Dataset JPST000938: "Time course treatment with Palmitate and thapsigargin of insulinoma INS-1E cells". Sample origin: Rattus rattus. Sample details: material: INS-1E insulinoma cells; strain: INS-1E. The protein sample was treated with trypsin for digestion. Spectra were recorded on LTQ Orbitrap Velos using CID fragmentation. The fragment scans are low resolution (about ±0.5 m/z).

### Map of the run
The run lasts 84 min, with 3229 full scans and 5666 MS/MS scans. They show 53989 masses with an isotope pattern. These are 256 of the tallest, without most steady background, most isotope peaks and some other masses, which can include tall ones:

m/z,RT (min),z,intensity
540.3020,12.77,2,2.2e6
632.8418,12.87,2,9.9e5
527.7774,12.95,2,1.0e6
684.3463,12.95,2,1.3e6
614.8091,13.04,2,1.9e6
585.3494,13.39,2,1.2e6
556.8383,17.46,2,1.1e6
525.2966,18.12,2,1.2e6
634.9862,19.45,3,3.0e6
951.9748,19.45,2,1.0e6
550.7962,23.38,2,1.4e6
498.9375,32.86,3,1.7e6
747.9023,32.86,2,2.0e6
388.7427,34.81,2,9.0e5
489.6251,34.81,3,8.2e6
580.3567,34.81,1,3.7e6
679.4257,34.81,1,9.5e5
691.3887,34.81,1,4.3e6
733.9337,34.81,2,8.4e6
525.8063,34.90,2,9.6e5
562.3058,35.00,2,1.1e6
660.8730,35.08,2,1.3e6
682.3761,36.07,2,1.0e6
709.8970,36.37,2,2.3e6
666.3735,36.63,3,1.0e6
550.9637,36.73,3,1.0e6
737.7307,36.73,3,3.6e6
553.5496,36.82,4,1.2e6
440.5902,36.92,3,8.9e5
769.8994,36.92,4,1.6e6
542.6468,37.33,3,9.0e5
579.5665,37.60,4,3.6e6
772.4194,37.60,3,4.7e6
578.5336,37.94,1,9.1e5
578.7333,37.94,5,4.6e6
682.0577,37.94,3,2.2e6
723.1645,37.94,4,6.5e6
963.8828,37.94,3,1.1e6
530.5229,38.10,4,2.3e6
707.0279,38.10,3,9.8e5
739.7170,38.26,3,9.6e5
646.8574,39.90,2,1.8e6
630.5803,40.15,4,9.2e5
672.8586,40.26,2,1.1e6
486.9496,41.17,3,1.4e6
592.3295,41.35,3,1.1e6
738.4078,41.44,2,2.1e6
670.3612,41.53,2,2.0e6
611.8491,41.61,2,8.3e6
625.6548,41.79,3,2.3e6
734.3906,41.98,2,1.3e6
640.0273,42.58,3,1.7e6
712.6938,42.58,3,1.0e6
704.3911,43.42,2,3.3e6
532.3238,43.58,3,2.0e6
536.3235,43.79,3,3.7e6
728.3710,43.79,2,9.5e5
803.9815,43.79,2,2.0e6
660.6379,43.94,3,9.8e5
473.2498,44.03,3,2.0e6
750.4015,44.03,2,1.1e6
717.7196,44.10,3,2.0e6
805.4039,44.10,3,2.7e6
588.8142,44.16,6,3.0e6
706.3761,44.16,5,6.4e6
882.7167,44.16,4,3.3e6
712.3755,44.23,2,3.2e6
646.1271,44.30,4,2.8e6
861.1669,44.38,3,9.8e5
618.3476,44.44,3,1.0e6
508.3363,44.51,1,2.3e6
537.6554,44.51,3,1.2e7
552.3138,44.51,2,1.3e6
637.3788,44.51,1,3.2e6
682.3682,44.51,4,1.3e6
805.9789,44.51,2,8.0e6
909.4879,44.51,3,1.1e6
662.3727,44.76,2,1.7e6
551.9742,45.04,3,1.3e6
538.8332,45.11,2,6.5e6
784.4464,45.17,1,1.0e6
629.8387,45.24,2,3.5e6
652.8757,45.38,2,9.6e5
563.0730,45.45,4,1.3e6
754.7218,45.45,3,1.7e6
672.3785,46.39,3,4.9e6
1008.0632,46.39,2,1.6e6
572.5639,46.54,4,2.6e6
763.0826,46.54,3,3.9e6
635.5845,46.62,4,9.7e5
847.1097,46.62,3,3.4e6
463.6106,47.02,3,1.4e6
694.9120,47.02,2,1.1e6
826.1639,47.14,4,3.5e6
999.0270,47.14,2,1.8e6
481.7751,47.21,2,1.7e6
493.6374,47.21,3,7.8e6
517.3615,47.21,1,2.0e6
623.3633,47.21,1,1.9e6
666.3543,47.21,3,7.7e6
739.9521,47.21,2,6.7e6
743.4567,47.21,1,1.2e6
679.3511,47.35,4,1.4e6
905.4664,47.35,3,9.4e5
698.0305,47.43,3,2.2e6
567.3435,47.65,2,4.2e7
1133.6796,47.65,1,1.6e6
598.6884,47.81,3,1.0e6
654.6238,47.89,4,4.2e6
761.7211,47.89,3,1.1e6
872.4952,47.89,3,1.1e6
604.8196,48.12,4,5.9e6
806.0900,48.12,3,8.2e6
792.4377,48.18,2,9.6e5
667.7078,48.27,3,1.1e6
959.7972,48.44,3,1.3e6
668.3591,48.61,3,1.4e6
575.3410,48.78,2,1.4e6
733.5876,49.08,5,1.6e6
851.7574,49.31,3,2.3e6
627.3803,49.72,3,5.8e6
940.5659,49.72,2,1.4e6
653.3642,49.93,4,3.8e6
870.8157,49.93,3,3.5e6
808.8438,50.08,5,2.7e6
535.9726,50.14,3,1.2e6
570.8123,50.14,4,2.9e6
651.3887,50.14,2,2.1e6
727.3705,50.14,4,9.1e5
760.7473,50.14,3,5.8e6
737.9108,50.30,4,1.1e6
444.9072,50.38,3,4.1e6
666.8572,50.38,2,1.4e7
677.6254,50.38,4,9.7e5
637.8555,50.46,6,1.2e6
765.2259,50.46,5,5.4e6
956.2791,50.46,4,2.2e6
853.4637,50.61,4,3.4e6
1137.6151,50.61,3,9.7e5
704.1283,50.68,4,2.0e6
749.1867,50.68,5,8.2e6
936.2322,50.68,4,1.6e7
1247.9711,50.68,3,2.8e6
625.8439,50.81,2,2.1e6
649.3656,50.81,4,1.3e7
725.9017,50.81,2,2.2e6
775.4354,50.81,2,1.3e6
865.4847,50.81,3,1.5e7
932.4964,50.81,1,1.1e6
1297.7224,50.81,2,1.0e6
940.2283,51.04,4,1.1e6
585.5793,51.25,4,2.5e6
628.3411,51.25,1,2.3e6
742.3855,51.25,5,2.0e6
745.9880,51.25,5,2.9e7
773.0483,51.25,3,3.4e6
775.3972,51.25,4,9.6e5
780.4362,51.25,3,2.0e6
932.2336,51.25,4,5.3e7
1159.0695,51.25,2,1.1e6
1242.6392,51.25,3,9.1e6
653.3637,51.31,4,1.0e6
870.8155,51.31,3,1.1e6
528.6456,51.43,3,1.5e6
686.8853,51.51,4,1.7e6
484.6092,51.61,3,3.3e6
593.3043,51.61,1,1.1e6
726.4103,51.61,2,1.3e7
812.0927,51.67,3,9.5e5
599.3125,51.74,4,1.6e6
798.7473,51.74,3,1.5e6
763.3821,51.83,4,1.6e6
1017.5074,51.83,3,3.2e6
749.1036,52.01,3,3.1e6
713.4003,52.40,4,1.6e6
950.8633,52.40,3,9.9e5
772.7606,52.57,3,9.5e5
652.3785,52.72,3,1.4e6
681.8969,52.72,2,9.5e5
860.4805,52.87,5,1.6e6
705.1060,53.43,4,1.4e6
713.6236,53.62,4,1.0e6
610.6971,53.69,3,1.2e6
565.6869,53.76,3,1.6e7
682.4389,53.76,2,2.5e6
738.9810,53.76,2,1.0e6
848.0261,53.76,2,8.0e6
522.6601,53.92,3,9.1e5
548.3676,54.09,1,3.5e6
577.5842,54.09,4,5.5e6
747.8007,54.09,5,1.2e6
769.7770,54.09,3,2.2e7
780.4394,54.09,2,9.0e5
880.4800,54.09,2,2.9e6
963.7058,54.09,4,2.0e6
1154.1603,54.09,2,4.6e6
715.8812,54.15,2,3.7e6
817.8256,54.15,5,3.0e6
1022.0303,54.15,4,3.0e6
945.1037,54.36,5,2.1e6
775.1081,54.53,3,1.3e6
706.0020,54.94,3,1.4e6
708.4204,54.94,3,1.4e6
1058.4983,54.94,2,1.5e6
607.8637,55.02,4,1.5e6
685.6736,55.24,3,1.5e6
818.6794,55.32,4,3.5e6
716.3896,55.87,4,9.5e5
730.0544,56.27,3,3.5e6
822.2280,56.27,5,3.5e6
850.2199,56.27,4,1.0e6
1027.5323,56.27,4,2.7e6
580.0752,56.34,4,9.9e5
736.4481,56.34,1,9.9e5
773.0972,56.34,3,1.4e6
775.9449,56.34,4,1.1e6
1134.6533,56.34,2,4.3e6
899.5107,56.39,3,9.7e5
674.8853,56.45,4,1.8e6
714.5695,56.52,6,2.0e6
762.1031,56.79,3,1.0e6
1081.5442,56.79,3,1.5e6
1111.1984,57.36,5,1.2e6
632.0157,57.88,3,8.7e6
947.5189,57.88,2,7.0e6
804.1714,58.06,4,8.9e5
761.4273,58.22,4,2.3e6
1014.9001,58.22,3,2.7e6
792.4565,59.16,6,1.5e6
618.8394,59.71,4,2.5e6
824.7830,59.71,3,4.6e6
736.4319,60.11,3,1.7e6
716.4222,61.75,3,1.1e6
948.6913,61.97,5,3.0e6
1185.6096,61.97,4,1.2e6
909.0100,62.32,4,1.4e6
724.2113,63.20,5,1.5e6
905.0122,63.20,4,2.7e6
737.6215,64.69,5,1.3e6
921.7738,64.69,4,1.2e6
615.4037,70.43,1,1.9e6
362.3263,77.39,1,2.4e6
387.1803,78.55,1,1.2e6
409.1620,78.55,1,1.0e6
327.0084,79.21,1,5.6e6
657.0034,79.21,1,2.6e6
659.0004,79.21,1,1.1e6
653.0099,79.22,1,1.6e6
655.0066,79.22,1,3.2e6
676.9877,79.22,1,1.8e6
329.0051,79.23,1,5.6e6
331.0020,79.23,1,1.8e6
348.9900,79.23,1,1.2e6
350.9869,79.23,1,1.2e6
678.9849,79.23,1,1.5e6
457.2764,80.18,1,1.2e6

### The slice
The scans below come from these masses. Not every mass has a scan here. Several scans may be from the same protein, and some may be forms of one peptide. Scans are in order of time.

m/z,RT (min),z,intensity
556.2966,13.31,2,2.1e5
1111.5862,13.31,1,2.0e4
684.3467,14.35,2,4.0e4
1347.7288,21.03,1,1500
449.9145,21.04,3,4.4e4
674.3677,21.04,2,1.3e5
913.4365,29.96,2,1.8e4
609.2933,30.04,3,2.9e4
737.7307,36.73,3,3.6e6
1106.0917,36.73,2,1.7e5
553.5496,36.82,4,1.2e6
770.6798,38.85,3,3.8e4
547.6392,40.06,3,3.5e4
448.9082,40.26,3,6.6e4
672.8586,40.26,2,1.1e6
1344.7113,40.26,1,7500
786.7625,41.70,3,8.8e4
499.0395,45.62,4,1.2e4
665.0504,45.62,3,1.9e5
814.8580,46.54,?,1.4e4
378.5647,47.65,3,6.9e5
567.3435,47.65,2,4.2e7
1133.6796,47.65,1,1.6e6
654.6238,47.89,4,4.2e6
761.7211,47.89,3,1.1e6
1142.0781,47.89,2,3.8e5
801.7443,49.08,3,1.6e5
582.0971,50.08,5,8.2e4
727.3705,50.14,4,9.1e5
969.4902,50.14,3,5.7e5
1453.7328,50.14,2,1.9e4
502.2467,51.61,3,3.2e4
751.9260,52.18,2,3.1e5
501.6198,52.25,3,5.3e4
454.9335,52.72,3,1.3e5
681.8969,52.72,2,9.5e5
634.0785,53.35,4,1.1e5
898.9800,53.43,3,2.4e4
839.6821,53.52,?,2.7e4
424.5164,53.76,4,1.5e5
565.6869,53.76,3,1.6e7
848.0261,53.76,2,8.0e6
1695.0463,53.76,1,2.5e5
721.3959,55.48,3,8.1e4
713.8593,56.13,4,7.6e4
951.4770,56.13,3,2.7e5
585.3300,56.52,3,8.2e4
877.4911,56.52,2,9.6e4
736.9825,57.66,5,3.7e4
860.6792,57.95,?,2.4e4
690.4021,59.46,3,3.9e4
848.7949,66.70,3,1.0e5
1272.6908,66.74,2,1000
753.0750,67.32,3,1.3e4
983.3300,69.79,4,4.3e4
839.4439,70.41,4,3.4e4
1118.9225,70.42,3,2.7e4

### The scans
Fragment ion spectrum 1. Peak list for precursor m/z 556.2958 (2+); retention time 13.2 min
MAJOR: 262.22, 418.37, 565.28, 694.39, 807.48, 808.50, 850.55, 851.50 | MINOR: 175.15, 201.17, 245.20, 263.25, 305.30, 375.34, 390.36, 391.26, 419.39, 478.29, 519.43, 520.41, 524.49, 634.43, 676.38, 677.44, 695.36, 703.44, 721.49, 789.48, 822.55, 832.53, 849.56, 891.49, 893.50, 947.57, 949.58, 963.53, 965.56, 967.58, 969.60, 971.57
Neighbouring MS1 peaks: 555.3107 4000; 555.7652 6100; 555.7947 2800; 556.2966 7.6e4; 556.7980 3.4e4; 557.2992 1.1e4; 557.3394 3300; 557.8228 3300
Explained peaks: 175.15: y1, 262.22: y2, 391.26: y3, 478.29: y4, 565.28: y5, 694.39: y6, 418.37: b1, 634.43: b3, 721.49: b4, 850.55: b5, 245.20: y2-NH3, 676.38: y6-H2O, 703.44: b4-H2O, 832.53: b5-H2O, 390.36: a1, 519.43: a2, 822.55: a5, 419.39: b1 isotope, 695.36: y6 isotope, 851.50: b5 isotope
Top candidate: [iTRAQ8plex]-LESSESR
Match probability: 95%

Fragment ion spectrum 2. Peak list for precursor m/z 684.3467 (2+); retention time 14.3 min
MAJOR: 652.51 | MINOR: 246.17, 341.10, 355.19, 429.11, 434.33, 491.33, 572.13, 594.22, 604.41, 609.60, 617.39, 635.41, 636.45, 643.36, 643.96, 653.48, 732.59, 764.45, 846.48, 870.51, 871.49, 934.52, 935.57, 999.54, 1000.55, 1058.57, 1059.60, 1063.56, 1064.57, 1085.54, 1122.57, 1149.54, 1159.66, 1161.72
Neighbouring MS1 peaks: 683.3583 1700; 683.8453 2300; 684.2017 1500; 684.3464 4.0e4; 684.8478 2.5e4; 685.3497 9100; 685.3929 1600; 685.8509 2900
Explained peaks: 246.17: y2, 934.52: y8, 434.33: b1, 491.33: b2, 604.41: b3, 732.59: b4, 846.48: b5, 1122.57: b7, 935.57: y8 isotope
Top candidate: [iTRAQ8plex]-EGLQNM[Oxidation]EAR
Match probability: 90%

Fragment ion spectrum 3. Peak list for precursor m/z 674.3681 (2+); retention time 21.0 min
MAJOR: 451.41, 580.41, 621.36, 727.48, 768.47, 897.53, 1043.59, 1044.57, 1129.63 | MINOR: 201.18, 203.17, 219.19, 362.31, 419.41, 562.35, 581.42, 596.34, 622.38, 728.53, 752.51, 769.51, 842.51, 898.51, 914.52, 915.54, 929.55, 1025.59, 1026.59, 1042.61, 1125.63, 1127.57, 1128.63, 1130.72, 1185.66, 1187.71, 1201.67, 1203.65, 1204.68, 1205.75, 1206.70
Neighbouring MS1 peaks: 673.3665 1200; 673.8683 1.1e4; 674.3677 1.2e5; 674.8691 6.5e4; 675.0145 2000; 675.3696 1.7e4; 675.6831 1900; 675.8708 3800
Explained peaks: 451.41: y1, 580.41: y2, 752.51: y4, 362.31: b1, 596.34: b3, 768.47: b5, 897.53: b6, 562.35: y2-H2O, 581.42: y2 isotope, 769.51: b5 isotope, 898.51: b6 isotope
Top candidate: [iTRAQ8plex]-GSFGDEK[iTRAQ8plex]
Match probability: 98%

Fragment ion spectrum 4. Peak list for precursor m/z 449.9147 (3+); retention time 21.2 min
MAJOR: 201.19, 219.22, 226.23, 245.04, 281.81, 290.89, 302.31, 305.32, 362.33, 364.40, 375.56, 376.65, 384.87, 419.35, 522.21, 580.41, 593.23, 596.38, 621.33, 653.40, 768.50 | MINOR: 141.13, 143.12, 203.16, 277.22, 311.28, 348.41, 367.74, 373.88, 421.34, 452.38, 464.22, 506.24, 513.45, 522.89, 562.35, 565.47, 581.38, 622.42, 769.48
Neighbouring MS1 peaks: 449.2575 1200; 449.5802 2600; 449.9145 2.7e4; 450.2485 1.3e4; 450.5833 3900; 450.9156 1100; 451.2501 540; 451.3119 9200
Same neutral mass as scan 3, in a different charge state and at about the same time. The peaks in common include that scan's b1, b3, b5 and y2.
Explained peaks: 226.23: y1++, 580.41: y2, 290.89: y2++, 348.41: y3++, 376.65: y4++, 362.33: b1, 596.38: b3, 653.40: b4, 768.50: b5, 384.87: b5++, 562.35: y2-H2O, 367.74: y4-H2O++, 421.34: a2, 581.38: y2 isotope, 769.48: b5 isotope
Top candidate: [iTRAQ8plex]-GSFGDEK[iTRAQ8plex]
Match probability: 95%

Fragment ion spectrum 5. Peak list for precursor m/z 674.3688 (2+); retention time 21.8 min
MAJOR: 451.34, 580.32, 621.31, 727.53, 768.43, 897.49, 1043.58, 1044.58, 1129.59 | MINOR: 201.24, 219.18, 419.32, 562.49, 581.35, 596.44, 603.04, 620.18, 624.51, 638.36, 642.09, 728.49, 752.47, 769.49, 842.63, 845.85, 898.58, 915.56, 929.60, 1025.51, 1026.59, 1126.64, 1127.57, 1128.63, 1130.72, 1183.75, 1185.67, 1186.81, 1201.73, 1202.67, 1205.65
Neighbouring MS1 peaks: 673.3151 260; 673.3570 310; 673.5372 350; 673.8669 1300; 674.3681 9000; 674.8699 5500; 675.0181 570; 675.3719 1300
Same neutral mass as scan 4, in a different charge state. Recurring here: that scan's b3, b5 and y2.
Explained peaks: 451.34: y1, 580.32: y2, 752.47: y4, 596.44: b3, 768.43: b5, 897.49: b6, 581.35: y2 isotope, 769.49: b5 isotope, 898.58: b6 isotope
Top candidate: [iTRAQ8plex]-GSFGDEK[iTRAQ8plex]
Match probability: 90%

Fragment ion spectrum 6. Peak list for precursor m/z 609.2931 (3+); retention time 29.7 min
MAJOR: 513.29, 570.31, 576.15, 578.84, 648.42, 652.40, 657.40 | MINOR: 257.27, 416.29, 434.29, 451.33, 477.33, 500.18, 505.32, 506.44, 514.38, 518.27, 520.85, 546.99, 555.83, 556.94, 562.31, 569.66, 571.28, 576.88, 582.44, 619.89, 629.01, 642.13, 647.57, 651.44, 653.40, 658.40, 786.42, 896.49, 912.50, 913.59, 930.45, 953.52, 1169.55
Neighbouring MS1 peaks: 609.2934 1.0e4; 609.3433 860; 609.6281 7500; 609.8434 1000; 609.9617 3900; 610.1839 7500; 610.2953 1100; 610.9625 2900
Explained peaks: 416.29: y4, 513.29: y5, 257.27: y5++, 570.31: y6, 786.42: y8, 930.45: y10, 434.29: b1, 505.32: b2, 652.40: b3, 896.49: b5, 953.52: b6, 520.85: b7++, 1169.55: b8, 629.01: b9++, 912.50: y10-H2O, 578.84: y12-H2O++, 576.15: b8-H2O++, 619.89: b9-H2O++, 648.42: b10-H2O++, 477.33: a2, 657.40: y7 or b10++, 506.44: b2 isotope, 514.38: y5 isotope, 571.28: y6 isotope, 653.40: b3 isotope
Top candidate: [iTRAQ8plex]-EAFPM[Oxidation]GSESGPPSGR
Match probability: 99%

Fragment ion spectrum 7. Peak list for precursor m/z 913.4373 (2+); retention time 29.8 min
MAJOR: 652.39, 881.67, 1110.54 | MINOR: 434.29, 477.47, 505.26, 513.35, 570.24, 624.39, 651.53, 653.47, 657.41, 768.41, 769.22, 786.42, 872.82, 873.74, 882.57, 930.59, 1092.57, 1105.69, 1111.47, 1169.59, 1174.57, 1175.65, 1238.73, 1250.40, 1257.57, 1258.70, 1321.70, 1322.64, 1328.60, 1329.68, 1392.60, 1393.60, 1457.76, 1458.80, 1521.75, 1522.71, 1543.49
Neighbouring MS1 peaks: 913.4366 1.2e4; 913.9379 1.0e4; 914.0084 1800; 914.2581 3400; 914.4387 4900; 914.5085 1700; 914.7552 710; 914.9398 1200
Same neutral mass as scan 6, in a different charge state and at about the same time. Recurring here: scan 6's b1, b2, b3, b8, y5, y6, y8 and y10.
Explained peaks: 513.35: y5, 570.24: y6, 657.41: y7, 786.42: y8, 930.59: y10, 1174.57: y12, 1321.70: y13, 434.29: b1, 505.26: b2, 652.39: b3, 1169.59: b8, 768.41: y8-H2O, 624.39: a3, 653.47: b3 isotope, 1175.65: y12 isotope, 1322.64: y13 isotope
Top candidate: [iTRAQ8plex]-EAFPM[Oxidation]GSESGPPSGR
Match probability: 99%

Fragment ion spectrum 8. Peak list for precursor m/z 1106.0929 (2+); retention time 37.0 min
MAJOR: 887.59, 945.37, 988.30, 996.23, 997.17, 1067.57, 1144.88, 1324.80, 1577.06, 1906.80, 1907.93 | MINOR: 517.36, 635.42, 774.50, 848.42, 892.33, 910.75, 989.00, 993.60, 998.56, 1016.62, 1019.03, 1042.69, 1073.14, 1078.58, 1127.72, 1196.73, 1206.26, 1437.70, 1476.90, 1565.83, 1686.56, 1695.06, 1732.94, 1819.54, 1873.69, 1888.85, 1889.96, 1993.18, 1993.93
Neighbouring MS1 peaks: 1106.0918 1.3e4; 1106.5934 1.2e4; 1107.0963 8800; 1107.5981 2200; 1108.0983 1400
Explained peaks: 517.36: y4, 774.50: y6, 887.59: y7, 1016.62: y8, 1577.06: y10, 910.75: y12++, 635.42: b3, 1067.57: b4, 1324.80: b6, 1695.06: b9, 998.56: y8-H2O, 1127.72: y9-NH3
Top candidate: [iTRAQ8plex]-SNEK[iTRAQ8plex]QELQELNDR
Match probability: 99%

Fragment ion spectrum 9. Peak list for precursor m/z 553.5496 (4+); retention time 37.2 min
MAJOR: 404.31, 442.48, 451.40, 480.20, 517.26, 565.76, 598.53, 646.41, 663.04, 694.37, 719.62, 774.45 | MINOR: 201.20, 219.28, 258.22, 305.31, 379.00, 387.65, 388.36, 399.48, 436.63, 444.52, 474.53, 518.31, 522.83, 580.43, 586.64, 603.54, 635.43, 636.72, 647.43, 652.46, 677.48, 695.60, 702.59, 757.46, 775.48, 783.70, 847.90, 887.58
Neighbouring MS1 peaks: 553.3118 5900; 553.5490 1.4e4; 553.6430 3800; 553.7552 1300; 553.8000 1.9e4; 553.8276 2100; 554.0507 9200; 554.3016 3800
Same neutral mass as scan 8, at another charge and at about the same time. The peaks in common include scan 8's b3, y4, y6 and y7.
Explained peaks: 404.31: y3, 517.26: y4, 646.41: y5, 774.45: y6, 387.65: y6++, 887.58: y7, 444.52: y7++, 635.43: b3, 598.53: b5++, 663.04: b6++, 719.62: b7++, 783.70: b8++, 847.90: b9++, 757.46: y6-NH3, 518.31: y4 isotope, 647.43: y5 isotope, 775.48: y6 isotope
Top candidate: [iTRAQ8plex]-SNEK[iTRAQ8plex]QELQELNDR
Match probability: 99%

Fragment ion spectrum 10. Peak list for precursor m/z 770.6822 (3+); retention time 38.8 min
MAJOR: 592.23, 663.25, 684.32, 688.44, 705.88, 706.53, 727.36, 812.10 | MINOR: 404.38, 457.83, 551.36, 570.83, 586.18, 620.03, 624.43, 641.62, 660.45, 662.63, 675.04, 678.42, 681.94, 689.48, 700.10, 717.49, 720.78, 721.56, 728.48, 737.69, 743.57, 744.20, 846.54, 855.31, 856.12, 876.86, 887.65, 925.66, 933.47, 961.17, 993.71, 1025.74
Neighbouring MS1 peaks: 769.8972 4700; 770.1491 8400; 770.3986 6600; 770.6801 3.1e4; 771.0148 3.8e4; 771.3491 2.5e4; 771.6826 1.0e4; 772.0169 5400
Explained peaks: 846.54: y7, 933.47: y8, 812.10: y14++, 404.38: b1, 551.36: b2, 688.44: b3, 457.83: b5++, 887.65: b13++, 592.23: b13+++, 961.17: b14++, 1025.74: b15++, 684.32: b15+++, 727.36: b16+++, 660.45: a3
Top candidate: [iTRAQ8plex]-VM[Oxidation]HPETM[Oxidation]NTSGHDFEEL
Match probability: 99%

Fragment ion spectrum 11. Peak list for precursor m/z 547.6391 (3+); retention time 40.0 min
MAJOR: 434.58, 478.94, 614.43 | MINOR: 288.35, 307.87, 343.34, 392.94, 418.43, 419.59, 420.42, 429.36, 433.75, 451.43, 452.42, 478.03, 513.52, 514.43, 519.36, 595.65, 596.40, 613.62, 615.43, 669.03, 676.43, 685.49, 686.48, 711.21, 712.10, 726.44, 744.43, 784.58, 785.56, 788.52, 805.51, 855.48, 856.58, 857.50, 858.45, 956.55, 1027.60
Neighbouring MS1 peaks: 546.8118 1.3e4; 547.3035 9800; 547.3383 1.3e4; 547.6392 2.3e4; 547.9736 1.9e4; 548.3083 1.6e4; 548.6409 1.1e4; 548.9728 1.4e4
Explained peaks: 288.35: y2, 613.62: b9++
Top candidate: [iTRAQ8plex]-APAAQPWAQGALR
Match probability: 45%

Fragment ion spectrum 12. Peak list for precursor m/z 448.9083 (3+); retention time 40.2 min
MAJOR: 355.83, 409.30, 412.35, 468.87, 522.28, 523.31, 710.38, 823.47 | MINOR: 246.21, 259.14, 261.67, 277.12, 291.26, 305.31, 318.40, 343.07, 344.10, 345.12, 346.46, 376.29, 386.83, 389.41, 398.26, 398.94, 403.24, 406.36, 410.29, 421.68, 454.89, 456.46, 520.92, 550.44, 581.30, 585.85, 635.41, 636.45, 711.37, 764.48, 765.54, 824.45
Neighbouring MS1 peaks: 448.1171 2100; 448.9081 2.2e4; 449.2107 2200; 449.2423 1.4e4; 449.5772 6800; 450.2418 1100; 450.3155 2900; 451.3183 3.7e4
Explained peaks: 246.21: y2, 409.30: y3, 522.28: y4, 261.67: y4++, 635.41: y5, 318.40: y5++, 764.48: y6, 456.46: y7++, 581.30: b2, 710.38: b3, 355.83: b3++, 823.47: b4, 412.35: b4++, 468.87: b5++, 550.44: b6++, 585.85: b7++, 406.36: a1, 410.29: y3 isotope, 523.31: y4 isotope, 636.45: y5 isotope, 711.37: b3 isotope, 765.54: y6 isotope, 824.45: b4 isotope
Top candidate: [iTRAQ8plex]-EM[Oxidation]ELIYAR
Match probability: 99%

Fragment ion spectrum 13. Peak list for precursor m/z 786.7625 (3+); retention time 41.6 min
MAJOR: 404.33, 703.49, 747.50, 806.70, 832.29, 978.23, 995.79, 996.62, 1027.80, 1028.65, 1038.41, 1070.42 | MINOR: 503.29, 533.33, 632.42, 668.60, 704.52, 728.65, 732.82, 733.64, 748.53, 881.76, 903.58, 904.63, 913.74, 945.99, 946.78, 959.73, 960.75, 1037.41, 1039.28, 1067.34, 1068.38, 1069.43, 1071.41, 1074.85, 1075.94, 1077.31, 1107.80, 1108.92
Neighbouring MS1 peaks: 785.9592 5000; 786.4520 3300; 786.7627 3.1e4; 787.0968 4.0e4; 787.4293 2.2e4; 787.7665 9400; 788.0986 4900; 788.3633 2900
Explained peaks: 503.29: y4, 703.49: y6, 903.58: y8, 668.60: y9++, 732.82: y10++, 806.70: y11++, 913.74: y13++, 978.23: y14++, 404.33: b1, 533.33: b2, 632.42: b3, 747.50: b4, 728.65: b7++, 704.52: y6 isotope, 748.53: b4 isotope, 904.63: y8 isotope
Top candidate: [iTRAQ8plex]-VEVDM[Oxidation]EK[iTRAQ8plex]AESLQVTR
Match probability: 99%

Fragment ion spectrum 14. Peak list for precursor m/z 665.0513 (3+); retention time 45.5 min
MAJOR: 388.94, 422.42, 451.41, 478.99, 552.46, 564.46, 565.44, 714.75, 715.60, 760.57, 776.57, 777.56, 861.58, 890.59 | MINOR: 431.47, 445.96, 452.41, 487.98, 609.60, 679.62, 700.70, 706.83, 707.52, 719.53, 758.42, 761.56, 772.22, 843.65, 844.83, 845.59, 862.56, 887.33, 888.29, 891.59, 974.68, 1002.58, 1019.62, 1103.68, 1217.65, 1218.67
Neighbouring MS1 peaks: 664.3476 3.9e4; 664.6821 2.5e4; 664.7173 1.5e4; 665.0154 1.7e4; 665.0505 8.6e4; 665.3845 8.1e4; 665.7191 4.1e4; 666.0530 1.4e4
Explained peaks: 451.41: y1, 564.46: y2, 679.62: y3, 776.57: y4, 388.94: y4++, 890.59: y5, 445.96: y5++, 1019.62: y6, 760.57: b5, 861.58: b6, 431.47: b6++, 974.68: b7, 487.98: b7++, 1103.68: b8, 552.46: b8++, 1217.65: b9, 609.60: b9++, 772.22: b12++, 1002.58: y6-NH3, 422.42: b6-H2O++, 478.99: b7-H2O++, 452.41: y1 isotope, 565.44: y2 isotope, 761.56: b5 isotope, 777.56: y4 isotope, 862.56: b6 isotope, 891.59: y5 isotope, 1218.67: b9 isotope
Top candidate: [iTRAQ8plex]-SSPAITLENPDIK[iTRAQ8plex]
Match probability: 99%

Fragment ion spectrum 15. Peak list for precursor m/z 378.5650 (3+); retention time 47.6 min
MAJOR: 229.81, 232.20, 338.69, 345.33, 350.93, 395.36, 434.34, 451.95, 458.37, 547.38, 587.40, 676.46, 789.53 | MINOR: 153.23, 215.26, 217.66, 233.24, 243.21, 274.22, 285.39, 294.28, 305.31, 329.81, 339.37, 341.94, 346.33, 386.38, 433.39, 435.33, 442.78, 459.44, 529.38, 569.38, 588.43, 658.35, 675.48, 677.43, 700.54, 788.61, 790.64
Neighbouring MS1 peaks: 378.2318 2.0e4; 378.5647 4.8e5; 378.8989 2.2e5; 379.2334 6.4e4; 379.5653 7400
Explained peaks: 232.20: y2, 345.33: y3, 458.37: y4, 229.81: y4++, 587.40: y5, 294.28: y5++, 700.54: y6, 350.93: y6++, 434.34: b1, 547.38: b2, 274.22: b2++, 676.46: b3, 789.53: b4, 395.36: b4++, 451.95: b5++, 215.26: y2-NH3, 569.38: y5-H2O, 529.38: b2-H2O, 658.35: b3-H2O, 386.38: b4-H2O++, 435.33: b1 isotope, 459.44: y4 isotope, 588.43: y5 isotope, 677.43: b3 isotope, 790.64: b4 isotope
Top candidate: [iTRAQ8plex]-ELELLGR
Match probability: 99%

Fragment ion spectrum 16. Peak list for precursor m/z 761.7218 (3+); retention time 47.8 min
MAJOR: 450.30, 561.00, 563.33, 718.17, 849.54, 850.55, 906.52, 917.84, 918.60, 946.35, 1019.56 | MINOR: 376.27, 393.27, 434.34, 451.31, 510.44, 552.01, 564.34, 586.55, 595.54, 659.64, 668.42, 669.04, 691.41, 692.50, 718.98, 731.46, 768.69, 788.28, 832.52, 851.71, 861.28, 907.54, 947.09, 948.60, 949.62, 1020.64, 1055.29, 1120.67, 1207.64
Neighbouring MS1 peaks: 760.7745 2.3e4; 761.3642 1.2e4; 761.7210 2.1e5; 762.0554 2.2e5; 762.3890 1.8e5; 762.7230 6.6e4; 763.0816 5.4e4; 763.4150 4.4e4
Explained peaks: 393.27: y2, 450.30: y3, 849.54: y7, 948.60: y8, 434.34: b1, 906.52: b5, 1019.56: b6, 510.44: b6++, 1120.67: b7, 561.00: b7++, 1207.64: b8, 668.42: b9++, 718.17: b10++, 768.69: b11++, 917.84: b14++, 946.35: b15++, 1055.29: b16++, 376.27: y2-NH3, 731.46: y6-NH3, 832.52: y7-NH3, 595.54: b8-H2O++, 659.64: b9-H2O++, 563.33: y4 or b2, 691.41: y5 or b3, 861.28: y15++ or b13++, 451.31: y3 isotope, 850.55: y7 isotope, 907.54: b5 isotope, 949.62: y8 isotope, 1020.64: b6 isotope
Top candidate: [iTRAQ8plex]-EEQSQITSQVTGQIGW[Dioxidation]R
Match probability: 90%

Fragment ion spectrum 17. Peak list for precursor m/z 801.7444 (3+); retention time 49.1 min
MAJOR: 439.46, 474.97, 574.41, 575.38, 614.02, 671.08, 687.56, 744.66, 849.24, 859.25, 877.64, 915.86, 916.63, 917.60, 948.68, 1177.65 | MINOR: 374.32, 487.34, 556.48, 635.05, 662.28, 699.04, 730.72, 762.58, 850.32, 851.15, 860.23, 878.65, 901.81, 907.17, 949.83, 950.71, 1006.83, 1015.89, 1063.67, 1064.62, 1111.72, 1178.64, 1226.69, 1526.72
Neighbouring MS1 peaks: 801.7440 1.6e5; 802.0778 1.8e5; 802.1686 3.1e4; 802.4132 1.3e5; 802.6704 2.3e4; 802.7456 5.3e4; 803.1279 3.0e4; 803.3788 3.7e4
Explained peaks: 374.32: y3, 487.34: y4, 574.41: y5, 687.56: y6, 916.63: y8, 1063.67: y9, 1177.65: y10, 1526.72: y13, 762.58: b4, 877.64: b5, 439.46: b5++, 948.68: b6, 474.97: b6++, 1111.72: b7, 1226.69: b8, 614.02: b8++, 671.08: b9++, 744.66: b10++, 859.25: b12++, 915.86: b13++, 1015.89: b15++, 1006.83: b15-H2O++, 556.48: b7++ or y5-H2O, 575.38: y5 isotope, 878.65: b5 isotope, 917.60: y8 isotope, 949.83: b6 isotope, 1064.62: y9 isotope, 1178.64: y10 isotope
Top candidate: [iTRAQ8plex]-RTSIDAYDNFDNISLAQR
Match probability: 99%

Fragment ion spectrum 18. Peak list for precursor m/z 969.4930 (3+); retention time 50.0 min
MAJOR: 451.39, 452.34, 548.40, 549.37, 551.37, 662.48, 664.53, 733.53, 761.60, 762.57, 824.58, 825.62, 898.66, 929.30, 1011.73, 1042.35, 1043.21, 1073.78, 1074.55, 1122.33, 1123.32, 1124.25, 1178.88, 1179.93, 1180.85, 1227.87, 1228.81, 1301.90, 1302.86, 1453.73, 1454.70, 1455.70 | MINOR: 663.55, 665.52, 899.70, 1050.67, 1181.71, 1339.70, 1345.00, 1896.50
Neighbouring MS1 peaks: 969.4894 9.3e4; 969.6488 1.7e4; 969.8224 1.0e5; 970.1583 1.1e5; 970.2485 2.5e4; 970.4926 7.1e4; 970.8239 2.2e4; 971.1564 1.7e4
Explained peaks: 451.39: y1, 548.40: y2, 662.48: y3, 761.60: y4, 898.66: y5, 1011.73: y6, 1227.87: y8, 929.30: y13++, 1042.35: y15++, 1122.33: y16++, 1178.88: y17++, 452.34: b1, 551.37: b2, 664.53: b3, 824.58: b4, 1050.67: b6, 1339.70: b8, 1453.73: b9, 1073.78: b15++, 1123.32: b16++, 1179.93: b17++, 1228.81: b18++, 549.37: y2 isotope, 663.55: y3 isotope, 665.52: b3 isotope, 762.57: y4 isotope, 825.62: b4 isotope, 899.70: y5 isotope, 1454.70: b9 isotope
Top candidate: [iTRAQ8plex]-FVLC[Carbamidomethyl]PEC[Carbamidomethyl]ENPETDLHVNPK[iTRAQ8plex]
Match probability: 99%

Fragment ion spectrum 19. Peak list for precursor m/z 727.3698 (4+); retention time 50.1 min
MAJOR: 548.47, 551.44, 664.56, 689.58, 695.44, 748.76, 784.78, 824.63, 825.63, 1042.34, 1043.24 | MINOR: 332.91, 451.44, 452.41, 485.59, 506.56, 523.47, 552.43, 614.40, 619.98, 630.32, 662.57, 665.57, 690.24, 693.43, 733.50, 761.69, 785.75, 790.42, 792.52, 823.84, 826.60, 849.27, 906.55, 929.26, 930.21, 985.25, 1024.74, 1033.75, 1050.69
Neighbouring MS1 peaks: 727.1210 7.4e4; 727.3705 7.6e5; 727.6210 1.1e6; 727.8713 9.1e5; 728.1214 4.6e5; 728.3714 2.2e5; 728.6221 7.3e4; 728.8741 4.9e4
The same neutral mass as scan 18, at another charge and at about the same time. The peaks in common include scan 18's b4, b6, y1, y2, y3, y4, y13++ and y15++.
Explained peaks: 451.44: y1, 548.47: y2, 662.57: y3, 761.69: y4, 506.56: y6++, 485.59: y10+++, 784.78: y11++, 849.27: y12++, 929.26: y13++, 619.98: y13+++, 1042.34: y15++, 695.44: y15+++, 748.76: y16+++, 452.41: b1, 551.44: b2, 664.56: b3, 332.91: b3++, 824.63: b4, 1050.69: b6, 523.47: a2, 552.43: b2 isotope, 665.57: b3 isotope, 825.63: b4 isotope
Top candidate: [iTRAQ8plex]-FVLC[Carbamidomethyl]PEC[Carbamidomethyl]ENPETDLHVNPK[iTRAQ8plex]
Match probability: 99%

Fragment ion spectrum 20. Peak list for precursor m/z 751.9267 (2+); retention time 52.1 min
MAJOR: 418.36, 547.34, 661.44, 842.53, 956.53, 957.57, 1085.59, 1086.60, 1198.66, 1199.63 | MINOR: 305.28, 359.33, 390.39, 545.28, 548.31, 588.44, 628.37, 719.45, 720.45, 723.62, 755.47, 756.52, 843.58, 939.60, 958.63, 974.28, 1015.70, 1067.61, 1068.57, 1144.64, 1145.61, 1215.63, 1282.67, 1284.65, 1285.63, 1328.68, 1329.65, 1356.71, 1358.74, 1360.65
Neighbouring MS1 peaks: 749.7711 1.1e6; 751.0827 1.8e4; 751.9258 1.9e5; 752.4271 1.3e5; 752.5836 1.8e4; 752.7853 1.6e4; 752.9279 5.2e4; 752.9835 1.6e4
Explained peaks: 359.33: y3, 545.28: y5, 755.47: y7, 842.53: y8, 956.53: y9, 1085.59: y10, 418.36: b1, 547.34: b2, 661.44: b3, 958.63: b6, 1015.70: b7, 1144.64: b8, 1215.63: b9, 1328.68: b10, 939.60: y9-NH3, 1067.61: y10-H2O, 1198.66: b9-NH3, 390.39: a1, 720.45: a4, 548.31: b2 isotope, 756.52: y7 isotope, 843.58: y8 isotope, 957.57: y9 isotope, 1086.60: y10 isotope, 1145.61: b8 isotope, 1199.63: b9-NH3 isotope, 1329.65: b10 isotope
Top candidate: [iTRAQ8plex]-LENSPLGEALR
Match probability: 99%

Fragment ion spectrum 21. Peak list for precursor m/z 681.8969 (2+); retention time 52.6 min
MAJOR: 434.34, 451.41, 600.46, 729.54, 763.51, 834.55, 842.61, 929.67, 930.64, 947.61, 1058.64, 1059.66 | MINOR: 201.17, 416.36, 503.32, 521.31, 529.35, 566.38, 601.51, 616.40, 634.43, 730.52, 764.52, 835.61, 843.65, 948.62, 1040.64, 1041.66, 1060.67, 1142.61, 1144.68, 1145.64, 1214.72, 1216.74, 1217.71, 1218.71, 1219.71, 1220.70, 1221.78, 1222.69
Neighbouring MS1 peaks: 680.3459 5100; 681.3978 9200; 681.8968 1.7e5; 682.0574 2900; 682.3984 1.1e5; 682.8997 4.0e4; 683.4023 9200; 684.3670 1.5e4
Explained peaks: 416.36: y3, 529.35: y4, 600.46: y5, 729.54: y6, 842.61: y7, 929.67: y8, 434.34: b1, 521.31: b2, 634.43: b3, 763.51: b4, 834.55: b5, 947.61: b6, 503.32: b2-H2O, 616.40: b3-H2O, 601.51: y5 isotope, 730.52: y6 isotope, 764.52: b4 isotope, 835.61: b5 isotope, 843.65: y7 isotope, 930.64: y8 isotope, 948.62: b6 isotope
Top candidate: [iTRAQ8plex]-ESLEALLQR
Match probability: 99%

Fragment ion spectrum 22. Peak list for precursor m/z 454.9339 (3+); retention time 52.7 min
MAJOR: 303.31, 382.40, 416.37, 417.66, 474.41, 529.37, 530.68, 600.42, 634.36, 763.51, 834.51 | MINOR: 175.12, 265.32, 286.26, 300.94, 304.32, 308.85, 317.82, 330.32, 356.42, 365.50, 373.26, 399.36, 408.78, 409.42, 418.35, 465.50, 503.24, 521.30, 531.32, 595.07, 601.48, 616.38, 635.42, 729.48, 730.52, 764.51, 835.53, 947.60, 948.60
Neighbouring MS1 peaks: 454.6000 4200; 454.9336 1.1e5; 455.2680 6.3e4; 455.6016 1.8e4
Same neutral mass as scan 21, in a different charge state and at about the same time. Shared peaks include that scan's b3, b4, b5, b6, y3, y4, y5 and y6.
Explained peaks: 175.12: y1, 303.31: y2, 416.37: y3, 529.37: y4, 265.32: y4++, 600.42: y5, 300.94: y5++, 729.48: y6, 365.50: y6++, 521.30: b2, 634.36: b3, 763.51: b4, 382.40: b4++, 834.51: b5, 417.66: b5++, 947.60: b6, 474.41: b6++, 530.68: b7++, 595.07: b8++, 286.26: y2-NH3, 399.36: y3-NH3, 356.42: y6-H2O++, 503.24: b2-H2O, 616.38: b3-H2O, 373.26: b4-H2O++, 408.78: b5-H2O++, 601.48: y5 isotope, 635.42: b3 isotope, 730.52: y6 isotope, 764.51: b4 isotope, 835.53: b5 isotope, 948.60: b6 isotope
Top candidate: [iTRAQ8plex]-ESLEALLQR
Match probability: 99%

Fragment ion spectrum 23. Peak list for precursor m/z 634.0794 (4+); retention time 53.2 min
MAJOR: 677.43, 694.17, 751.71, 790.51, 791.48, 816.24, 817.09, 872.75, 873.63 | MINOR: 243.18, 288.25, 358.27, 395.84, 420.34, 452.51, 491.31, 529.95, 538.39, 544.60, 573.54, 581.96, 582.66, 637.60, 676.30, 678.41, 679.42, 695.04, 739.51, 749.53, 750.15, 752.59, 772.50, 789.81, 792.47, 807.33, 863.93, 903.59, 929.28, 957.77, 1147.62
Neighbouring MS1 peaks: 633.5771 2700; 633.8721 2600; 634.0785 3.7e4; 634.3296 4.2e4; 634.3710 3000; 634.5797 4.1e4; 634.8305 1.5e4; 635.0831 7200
Explained peaks: 288.25: y2, 739.51: y7, 529.95: y9++, 573.54: y10++, 637.60: y11++, 694.17: y12++, 751.71: y13++, 816.24: y14++, 872.75: y15++, 581.96: y15+++, 929.28: y16++, 957.77: y17++, 420.34: b1, 491.31: b2, 677.43: b4, 790.51: b5, 903.59: b6, 1147.62: b8, 772.50: b5-H2O, 678.41: b4 isotope, 791.48: b5 isotope
Top candidate: [iTRAQ8plex]-DAEGILEDLQSYRGAGHEIR
Match probability: 99%

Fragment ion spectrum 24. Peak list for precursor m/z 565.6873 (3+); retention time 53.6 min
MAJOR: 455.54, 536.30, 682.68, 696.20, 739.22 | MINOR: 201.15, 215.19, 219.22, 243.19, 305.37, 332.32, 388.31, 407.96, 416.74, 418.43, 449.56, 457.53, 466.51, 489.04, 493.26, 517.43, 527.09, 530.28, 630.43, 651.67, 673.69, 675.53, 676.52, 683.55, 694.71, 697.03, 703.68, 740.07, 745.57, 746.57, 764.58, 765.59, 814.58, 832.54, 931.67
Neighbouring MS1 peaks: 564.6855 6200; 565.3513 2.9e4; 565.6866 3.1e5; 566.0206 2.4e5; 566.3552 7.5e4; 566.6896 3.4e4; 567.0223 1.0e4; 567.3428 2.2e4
Explained peaks: 219.22: y2, 332.32: y3, 764.58: y4, 418.43: b1, 517.43: b2, 745.57: b4, 832.54: b5, 931.67: b6, 466.51: b6++, 682.68: b7++, 739.22: b8++, 201.15: y2-H2O, 814.58: b5-H2O, 407.96: b5-H2O++, 457.53: b6-H2O++, 630.43: b3 or y9-H2O++, 765.59: y4 isotope
Top candidate: [iTRAQ8plex]-IVLDSVK[iTRAQ8plex]LEA
Match probability: 99%

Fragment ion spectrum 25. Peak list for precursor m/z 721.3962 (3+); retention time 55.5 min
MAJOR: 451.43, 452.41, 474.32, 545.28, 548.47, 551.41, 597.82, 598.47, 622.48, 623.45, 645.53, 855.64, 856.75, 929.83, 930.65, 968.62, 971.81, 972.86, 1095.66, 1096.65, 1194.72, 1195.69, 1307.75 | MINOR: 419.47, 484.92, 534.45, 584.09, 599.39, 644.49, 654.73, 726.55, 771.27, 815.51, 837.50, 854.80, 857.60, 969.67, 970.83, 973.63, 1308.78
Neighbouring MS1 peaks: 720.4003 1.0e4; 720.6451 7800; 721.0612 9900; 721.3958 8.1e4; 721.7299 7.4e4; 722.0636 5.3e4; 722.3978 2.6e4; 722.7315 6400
Explained peaks: 451.43: y1, 598.47: y2, 726.55: y3, 855.64: y4, 968.62: y5, 484.92: y5++, 534.45: y6++, 771.27: y10++, 551.41: b2, 622.48: b3, 1095.66: b7, 548.47: b7++, 1194.72: b8, 597.82: b8++, 1307.75: b9, 654.73: b9++, 856.75: b12++, 837.50: y4-H2O, 645.53: b9-H2O++, 599.39: y2 isotope, 623.45: b3 isotope, 969.67: y5 isotope, 1096.65: b7 isotope, 1195.69: b8 isotope, 1308.78: b9 isotope
Top candidate: [iTRAQ8plex]-FVAPFNDVIEQM[Oxidation]K[iTRAQ8plex]
Match probability: 99%

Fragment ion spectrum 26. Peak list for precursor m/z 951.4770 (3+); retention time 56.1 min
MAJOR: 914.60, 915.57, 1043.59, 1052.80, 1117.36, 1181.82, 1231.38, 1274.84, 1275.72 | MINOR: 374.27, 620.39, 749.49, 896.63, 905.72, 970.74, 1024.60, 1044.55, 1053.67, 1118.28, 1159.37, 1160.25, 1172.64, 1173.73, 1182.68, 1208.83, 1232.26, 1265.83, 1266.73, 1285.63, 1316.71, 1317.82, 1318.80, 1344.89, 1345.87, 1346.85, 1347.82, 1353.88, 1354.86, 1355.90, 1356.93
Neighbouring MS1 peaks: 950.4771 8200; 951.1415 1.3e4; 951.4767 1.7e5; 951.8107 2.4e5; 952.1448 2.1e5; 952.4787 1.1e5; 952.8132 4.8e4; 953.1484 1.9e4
Explained peaks: 914.60: y8, 1043.59: y9, 1172.64: y10, 1285.63: y11, 1052.80: y17++, 1117.36: y18++, 1181.82: y19++, 1231.38: y20++, 620.39: b3, 749.49: b4, 1024.60: b6, 905.72: b12++, 1159.37: b17++, 1208.83: b18++, 915.57: y8 isotope, 1044.55: y9 isotope, 1173.73: y10 isotope
Top candidate: [iTRAQ8plex]-SVEEFQC[Carbamidomethyl]LNRIEEGTYGVVYR
Match probability: 99%

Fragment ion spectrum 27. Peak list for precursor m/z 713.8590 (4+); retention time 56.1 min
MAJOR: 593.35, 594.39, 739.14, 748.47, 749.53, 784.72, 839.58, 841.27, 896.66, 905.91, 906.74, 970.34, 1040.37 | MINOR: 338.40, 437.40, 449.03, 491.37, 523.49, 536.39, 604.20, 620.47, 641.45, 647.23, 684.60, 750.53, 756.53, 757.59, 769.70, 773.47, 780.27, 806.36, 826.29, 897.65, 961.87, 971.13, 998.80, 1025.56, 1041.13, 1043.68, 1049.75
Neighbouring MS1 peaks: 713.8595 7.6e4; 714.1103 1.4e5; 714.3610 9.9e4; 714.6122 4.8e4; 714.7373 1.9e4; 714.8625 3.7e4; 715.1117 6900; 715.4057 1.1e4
Same neutral mass as scan 26, at another charge and at about the same time. Shared peaks include scan 26's b3, b12++ and y9.
Explained peaks: 338.40: y2, 437.40: y3, 536.39: y4, 593.35: y5, 756.53: y6, 1043.68: y9, 491.37: b2, 620.47: b3, 784.72: b10++, 841.27: b11++, 905.91: b12++, 970.34: b13++, 998.80: b14++, 839.58: y7-H2O, 1025.56: y9-H2O, 769.70: y13-H2O++, 1040.37: b15-H2O++, 449.03: b5++ or y8-H2O++, 594.39: y5 isotope, 757.59: y6 isotope
Top candidate: [iTRAQ8plex]-SVEEFQC[Carbamidomethyl]LNRIEEGTYGVVYR
Match probability: 99%

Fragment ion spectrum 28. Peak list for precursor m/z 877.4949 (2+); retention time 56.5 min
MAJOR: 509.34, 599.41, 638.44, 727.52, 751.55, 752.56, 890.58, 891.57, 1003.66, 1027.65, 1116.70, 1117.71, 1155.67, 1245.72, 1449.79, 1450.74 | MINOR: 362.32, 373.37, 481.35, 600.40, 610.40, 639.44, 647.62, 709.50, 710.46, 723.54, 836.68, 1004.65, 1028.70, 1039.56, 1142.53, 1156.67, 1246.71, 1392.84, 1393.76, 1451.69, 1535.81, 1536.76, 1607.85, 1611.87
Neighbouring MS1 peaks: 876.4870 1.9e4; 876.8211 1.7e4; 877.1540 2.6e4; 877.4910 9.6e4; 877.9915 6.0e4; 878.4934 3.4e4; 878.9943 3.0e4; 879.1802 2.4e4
Explained peaks: 373.37: y3, 599.41: y5, 727.52: y6, 890.58: y7, 1003.66: y8, 1116.70: y9, 1245.72: y10, 1392.84: y11, 362.32: b1, 509.34: b2, 638.44: b3, 751.55: b4, 1027.65: b6, 1155.67: b7, 709.50: y6-H2O, 710.46: y6-NH3, 481.35: a2, 610.40: a3, 723.54: a4, 836.68: a5, 600.40: y5 isotope, 639.44: b3 isotope, 752.56: b4 isotope, 891.57: y7 isotope, 1004.65: y8 isotope, 1028.70: b6 isotope, 1117.71: y9 isotope, 1156.67: b7 isotope, 1246.71: y10 isotope, 1393.76: y11 isotope
Top candidate: [iTRAQ8plex]-GFELLYQPEVVR
Match probability: 99%

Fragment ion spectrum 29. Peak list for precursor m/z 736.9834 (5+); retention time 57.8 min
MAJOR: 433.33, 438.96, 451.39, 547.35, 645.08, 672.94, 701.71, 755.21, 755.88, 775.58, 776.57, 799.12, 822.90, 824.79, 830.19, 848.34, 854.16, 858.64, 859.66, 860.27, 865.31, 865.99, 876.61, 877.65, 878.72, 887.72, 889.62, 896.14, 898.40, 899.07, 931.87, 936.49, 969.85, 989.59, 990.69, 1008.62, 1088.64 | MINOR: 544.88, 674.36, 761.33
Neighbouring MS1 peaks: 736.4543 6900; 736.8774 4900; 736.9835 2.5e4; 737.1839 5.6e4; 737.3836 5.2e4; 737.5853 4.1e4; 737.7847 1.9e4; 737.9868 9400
Explained peaks: 887.72: y14++, 1008.62: y16++, 672.94: y16+++, 761.33: y18+++, 799.12: y19+++, 898.40: y22+++, 969.85: y24+++, 433.33: b1, 547.35: b2, 775.58: b4, 876.61: b5, 438.96: b5++, 989.59: b6, 544.88: y8++ or b7++, 865.31: y21+++ or b20+++, 1088.64: y8 or b7, 990.69: b6 isotope
Top candidate: [iTRAQ8plex]-QNLDTIVQAIQHIEGTQDRQELEEEQRR
Match probability: 99%

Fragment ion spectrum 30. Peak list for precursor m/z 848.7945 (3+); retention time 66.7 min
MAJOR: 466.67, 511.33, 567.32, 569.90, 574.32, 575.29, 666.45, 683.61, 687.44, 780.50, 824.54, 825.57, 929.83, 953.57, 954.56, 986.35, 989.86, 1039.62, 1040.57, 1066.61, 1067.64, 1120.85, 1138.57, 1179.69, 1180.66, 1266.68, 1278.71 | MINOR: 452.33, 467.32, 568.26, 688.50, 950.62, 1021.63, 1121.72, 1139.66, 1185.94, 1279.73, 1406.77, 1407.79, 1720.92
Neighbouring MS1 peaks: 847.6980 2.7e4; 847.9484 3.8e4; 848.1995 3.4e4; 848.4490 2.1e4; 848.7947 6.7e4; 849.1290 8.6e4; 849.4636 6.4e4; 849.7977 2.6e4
Explained peaks: 574.32: y5, 687.44: y6, 824.54: y7, 953.57: y8, 1066.61: y9, 1179.69: y10, 1278.71: y11, 1406.77: y12, 989.86: y18++, 452.33: b1, 567.32: b2, 666.45: b3, 780.50: b4, 1039.62: b7, 1138.57: b8, 569.90: b8++, 1266.68: b9, 683.61: b10++, 1720.92: b13, 929.83: b14++, 986.35: b15++, 1185.94: b19++, 950.62: b6-H2O, 1021.63: b7-H2O, 568.26: b2 isotope, 575.29: y5 isotope, 688.50: y6 isotope, 825.57: y7 isotope, 954.56: y8 isotope, 1040.57: b7 isotope, 1067.64: y9 isotope, 1139.66: b8 isotope, 1180.66: y10 isotope, 1279.73: y11 isotope, 1407.79: y12 isotope
Top candidate: [iTRAQ8plex]-FDVNTSAVQVLIEHIGNLDR
Match probability: 99%

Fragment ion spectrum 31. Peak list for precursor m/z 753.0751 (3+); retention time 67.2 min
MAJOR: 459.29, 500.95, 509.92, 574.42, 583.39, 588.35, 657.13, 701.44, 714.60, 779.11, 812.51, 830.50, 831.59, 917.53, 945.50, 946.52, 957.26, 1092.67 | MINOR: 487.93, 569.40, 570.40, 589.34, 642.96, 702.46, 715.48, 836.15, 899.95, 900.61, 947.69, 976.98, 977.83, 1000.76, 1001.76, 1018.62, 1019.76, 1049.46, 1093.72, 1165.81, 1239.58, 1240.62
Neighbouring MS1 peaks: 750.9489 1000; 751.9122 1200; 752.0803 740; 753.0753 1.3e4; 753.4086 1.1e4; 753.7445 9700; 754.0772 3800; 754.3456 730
Explained peaks: 459.29: y4, 588.35: y5, 701.44: y6, 830.50: y7, 945.50: y8, 1092.67: y9, 1239.58: y10, 574.42: b2, 917.53: b5, 1018.62: b6, 509.92: b6++, 1165.81: b7, 583.39: b7++, 657.13: b8++, 714.60: b9++, 779.11: b10++, 899.95: b12++, 957.26: b13++, 812.51: y7-H2O, 589.34: y5 isotope, 702.46: y6 isotope, 831.59: y7 isotope, 946.52: y8 isotope, 1093.72: y9 isotope
Top candidate: [iTRAQ8plex]-LRETLTFFDELENIGR
Match probability: 99%

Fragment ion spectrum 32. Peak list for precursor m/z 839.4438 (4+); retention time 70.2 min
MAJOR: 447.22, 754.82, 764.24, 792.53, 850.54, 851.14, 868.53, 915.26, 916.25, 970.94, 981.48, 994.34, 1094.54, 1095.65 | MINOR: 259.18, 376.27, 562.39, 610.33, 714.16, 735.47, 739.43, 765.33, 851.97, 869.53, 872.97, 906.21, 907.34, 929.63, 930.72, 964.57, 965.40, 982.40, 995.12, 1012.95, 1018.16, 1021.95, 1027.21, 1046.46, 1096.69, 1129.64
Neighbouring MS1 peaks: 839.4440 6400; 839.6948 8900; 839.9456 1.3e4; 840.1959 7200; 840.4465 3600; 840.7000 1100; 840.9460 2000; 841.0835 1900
Explained peaks: 735.47: y7, 929.63: y9, 1129.64: y11, 714.16: y14++, 850.54: y17++, 915.26: y18++, 754.82: y19+++, 792.53: y20+++, 872.97: y22+++, 994.34: y25+++, 1027.21: y26+++, 376.27: b3, 447.22: b4, 610.33: b5, 739.43: b6, 981.48: b8, 1094.54: b9, 259.18: b2-H2O, 764.24: b10++ or y15++, 965.40: b14++ or b24-H2O+++, 982.40: b8 isotope, 1095.65: b9 isotope
Top candidate: [Acetyl]-SFVAYEELIK[iTRAQ8plex]EGDTAILSLGHGSM[Oxidation]VAVR
Match probability: 99%

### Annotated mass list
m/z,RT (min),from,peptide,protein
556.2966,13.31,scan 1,[iTRAQ8plex]-LESSESR,Lmna
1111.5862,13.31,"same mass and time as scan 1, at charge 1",[iTRAQ8plex]-LESSESR,Lmna
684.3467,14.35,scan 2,[iTRAQ8plex]-EGLQNM[Oxidation]EAR,Stip1
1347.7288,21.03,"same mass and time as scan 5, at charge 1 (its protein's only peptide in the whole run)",[iTRAQ8plex]-GSFGDEK[iTRAQ8plex],Wdr36 (rests on one peptide)
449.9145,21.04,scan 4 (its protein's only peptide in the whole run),[iTRAQ8plex]-GSFGDEK[iTRAQ8plex],Wdr36 (rests on one peptide)
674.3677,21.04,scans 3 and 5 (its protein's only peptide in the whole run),[iTRAQ8plex]-GSFGDEK[iTRAQ8plex],Wdr36 (rests on one peptide)
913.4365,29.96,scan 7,[iTRAQ8plex]-EAFPM[Oxidation]GSESGPPSGR,Arvcf
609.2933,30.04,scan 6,[iTRAQ8plex]-EAFPM[Oxidation]GSESGPPSGR,Arvcf
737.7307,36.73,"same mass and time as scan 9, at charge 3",[iTRAQ8plex]-SNEK[iTRAQ8plex]QELQELNDR,Prph
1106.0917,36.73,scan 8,[iTRAQ8plex]-SNEK[iTRAQ8plex]QELQELNDR,Prph
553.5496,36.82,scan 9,[iTRAQ8plex]-SNEK[iTRAQ8plex]QELQELNDR,Prph
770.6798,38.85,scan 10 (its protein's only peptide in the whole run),[iTRAQ8plex]-VM[Oxidation]HPETM[Oxidation]NTSGHDFEEL,Serpini1 (rests on one peptide)
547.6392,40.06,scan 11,[iTRAQ8plex]-APAAQPWAQGALR (only a guess),"Pre-mRNA-processing factor 6 (A0A8I6AW80), if the peptide is right"
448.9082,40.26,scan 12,[iTRAQ8plex]-EM[Oxidation]ELIYAR,Mvp
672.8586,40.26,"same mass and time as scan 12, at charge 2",[iTRAQ8plex]-EM[Oxidation]ELIYAR,Mvp
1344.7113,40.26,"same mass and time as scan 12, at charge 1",[iTRAQ8plex]-EM[Oxidation]ELIYAR,Mvp
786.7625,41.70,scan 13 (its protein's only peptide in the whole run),[iTRAQ8plex]-VEVDM[Oxidation]EK[iTRAQ8plex]AESLQVTR,Nsf (rests on one peptide)
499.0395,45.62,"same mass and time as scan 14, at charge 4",[iTRAQ8plex]-SSPAITLENPDIK[iTRAQ8plex],Cyb5r3
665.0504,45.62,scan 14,[iTRAQ8plex]-SSPAITLENPDIK[iTRAQ8plex],Cyb5r3
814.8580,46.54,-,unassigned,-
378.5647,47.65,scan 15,[iTRAQ8plex]-ELELLGR,Prph
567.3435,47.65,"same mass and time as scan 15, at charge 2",[iTRAQ8plex]-ELELLGR,Prph
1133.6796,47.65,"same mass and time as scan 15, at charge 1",[iTRAQ8plex]-ELELLGR,Prph
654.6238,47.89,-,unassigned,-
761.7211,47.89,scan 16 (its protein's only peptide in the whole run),[iTRAQ8plex]-EEQSQITSQVTGQIGW[Dioxidation]R,Ap2m1 (rests on one peptide)
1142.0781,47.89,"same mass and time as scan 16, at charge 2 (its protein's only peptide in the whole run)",[iTRAQ8plex]-EEQSQITSQVTGQIGW[Dioxidation]R,Ap2m1 (rests on one peptide)
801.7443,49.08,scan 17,[iTRAQ8plex]-RTSIDAYDNFDNISLAQR,Cltc
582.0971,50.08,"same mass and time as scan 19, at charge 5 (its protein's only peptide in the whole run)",[iTRAQ8plex]-FVLC[Carbamidomethyl]PEC[Carbamidomethyl]ENPETDLHVNPK[iTRAQ8plex],Eif5 (rests on one peptide)
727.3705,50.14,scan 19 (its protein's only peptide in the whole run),[iTRAQ8plex]-FVLC[Carbamidomethyl]PEC[Carbamidomethyl]ENPETDLHVNPK[iTRAQ8plex],Eif5 (rests on one peptide)
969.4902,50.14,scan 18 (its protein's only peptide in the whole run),[iTRAQ8plex]-FVLC[Carbamidomethyl]PEC[Carbamidomethyl]ENPETDLHVNPK[iTRAQ8plex],Eif5 (rests on one peptide)
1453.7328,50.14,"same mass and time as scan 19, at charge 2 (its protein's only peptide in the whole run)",[iTRAQ8plex]-FVLC[Carbamidomethyl]PEC[Carbamidomethyl]ENPETDLHVNPK[iTRAQ8plex],Eif5 (rests on one peptide)
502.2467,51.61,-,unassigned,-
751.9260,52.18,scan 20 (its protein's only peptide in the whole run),[iTRAQ8plex]-LENSPLGEALR,Ociad1 (rests on one peptide)
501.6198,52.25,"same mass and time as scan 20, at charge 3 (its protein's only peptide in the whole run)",[iTRAQ8plex]-LENSPLGEALR,Ociad1 (rests on one peptide)
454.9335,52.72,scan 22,[iTRAQ8plex]-ESLEALLQR,Pre-mRNA-processing factor 6 (A0A8I6AW80)
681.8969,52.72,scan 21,[iTRAQ8plex]-ESLEALLQR,Pre-mRNA-processing factor 6 (A0A8I6AW80)
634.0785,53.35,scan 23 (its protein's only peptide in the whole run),[iTRAQ8plex]-DAEGILEDLQSYRGAGHEIR,Cyrib (rests on one peptide)
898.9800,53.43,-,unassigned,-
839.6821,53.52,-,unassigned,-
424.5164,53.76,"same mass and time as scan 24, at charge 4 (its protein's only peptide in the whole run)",[iTRAQ8plex]-IVLDSVK[iTRAQ8plex]LEA,Tbca (rests on one peptide)
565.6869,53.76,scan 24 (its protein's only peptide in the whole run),[iTRAQ8plex]-IVLDSVK[iTRAQ8plex]LEA,Tbca (rests on one peptide)
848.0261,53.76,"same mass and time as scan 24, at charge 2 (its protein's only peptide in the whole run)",[iTRAQ8plex]-IVLDSVK[iTRAQ8plex]LEA,Tbca (rests on one peptide)
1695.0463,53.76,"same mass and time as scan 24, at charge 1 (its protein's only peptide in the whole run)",[iTRAQ8plex]-IVLDSVK[iTRAQ8plex]LEA,Tbca (rests on one peptide)
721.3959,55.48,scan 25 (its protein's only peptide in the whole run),[iTRAQ8plex]-FVAPFNDVIEQM[Oxidation]K[iTRAQ8plex],Brap (rests on one peptide)
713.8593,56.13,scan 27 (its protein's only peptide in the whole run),[iTRAQ8plex]-SVEEFQC[Carbamidomethyl]LNRIEEGTYGVVYR,Cdk11b (rests on one peptide)
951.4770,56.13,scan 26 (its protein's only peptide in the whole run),[iTRAQ8plex]-SVEEFQC[Carbamidomethyl]LNRIEEGTYGVVYR,Cdk11b (rests on one peptide)
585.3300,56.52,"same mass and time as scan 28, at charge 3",[iTRAQ8plex]-GFELLYQPEVVR,Arvcf
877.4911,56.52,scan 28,[iTRAQ8plex]-GFELLYQPEVVR,Arvcf
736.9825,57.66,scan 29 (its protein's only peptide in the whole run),[iTRAQ8plex]-QNLDTIVQAIQHIEGTQDRQELEEEQRR,Tfap4 (rests on one peptide)
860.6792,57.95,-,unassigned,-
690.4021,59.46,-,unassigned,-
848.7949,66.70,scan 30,[iTRAQ8plex]-FDVNTSAVQVLIEHIGNLDR,Cltc
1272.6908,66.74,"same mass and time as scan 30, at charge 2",[iTRAQ8plex]-FDVNTSAVQVLIEHIGNLDR,Cltc
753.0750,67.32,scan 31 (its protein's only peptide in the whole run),[iTRAQ8plex]-LRETLTFFDELENIGR,Mis12 (rests on one peptide)
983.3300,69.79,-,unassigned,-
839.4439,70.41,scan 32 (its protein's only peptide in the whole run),[Acetyl]-SFVAYEELIK[iTRAQ8plex]EGDTAILSLGHGSM[Oxidation]VAVR,Trmt61a (rests on one peptide)
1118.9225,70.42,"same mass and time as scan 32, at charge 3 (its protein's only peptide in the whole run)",[Acetyl]-SFVAYEELIK[iTRAQ8plex]EGDTAILSLGHGSM[Oxidation]VAVR,Trmt61a (rests on one peptide)

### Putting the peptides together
- Scans 6, 7 and 28: 2 peptides of Splicing regulator ARVCF (Arvcf, B4F7F3, Rattus norvegicus). These scans cover residues 235-249 and 649-660 of its 973 residues.
- Scans 8, 9 and 15: 2 peptides of Peripherin (Prph, P21807, Rattus norvegicus). These scans cover residues 92-104 and 151-157 of its 468 residues.
- Scans 17 and 30: 2 peptides of Clathrin heavy chain 1 (Cltc, P11442, Rattus norvegicus). These scans cover residues 1075-1094 and 1481-1498 of its 1675 residues.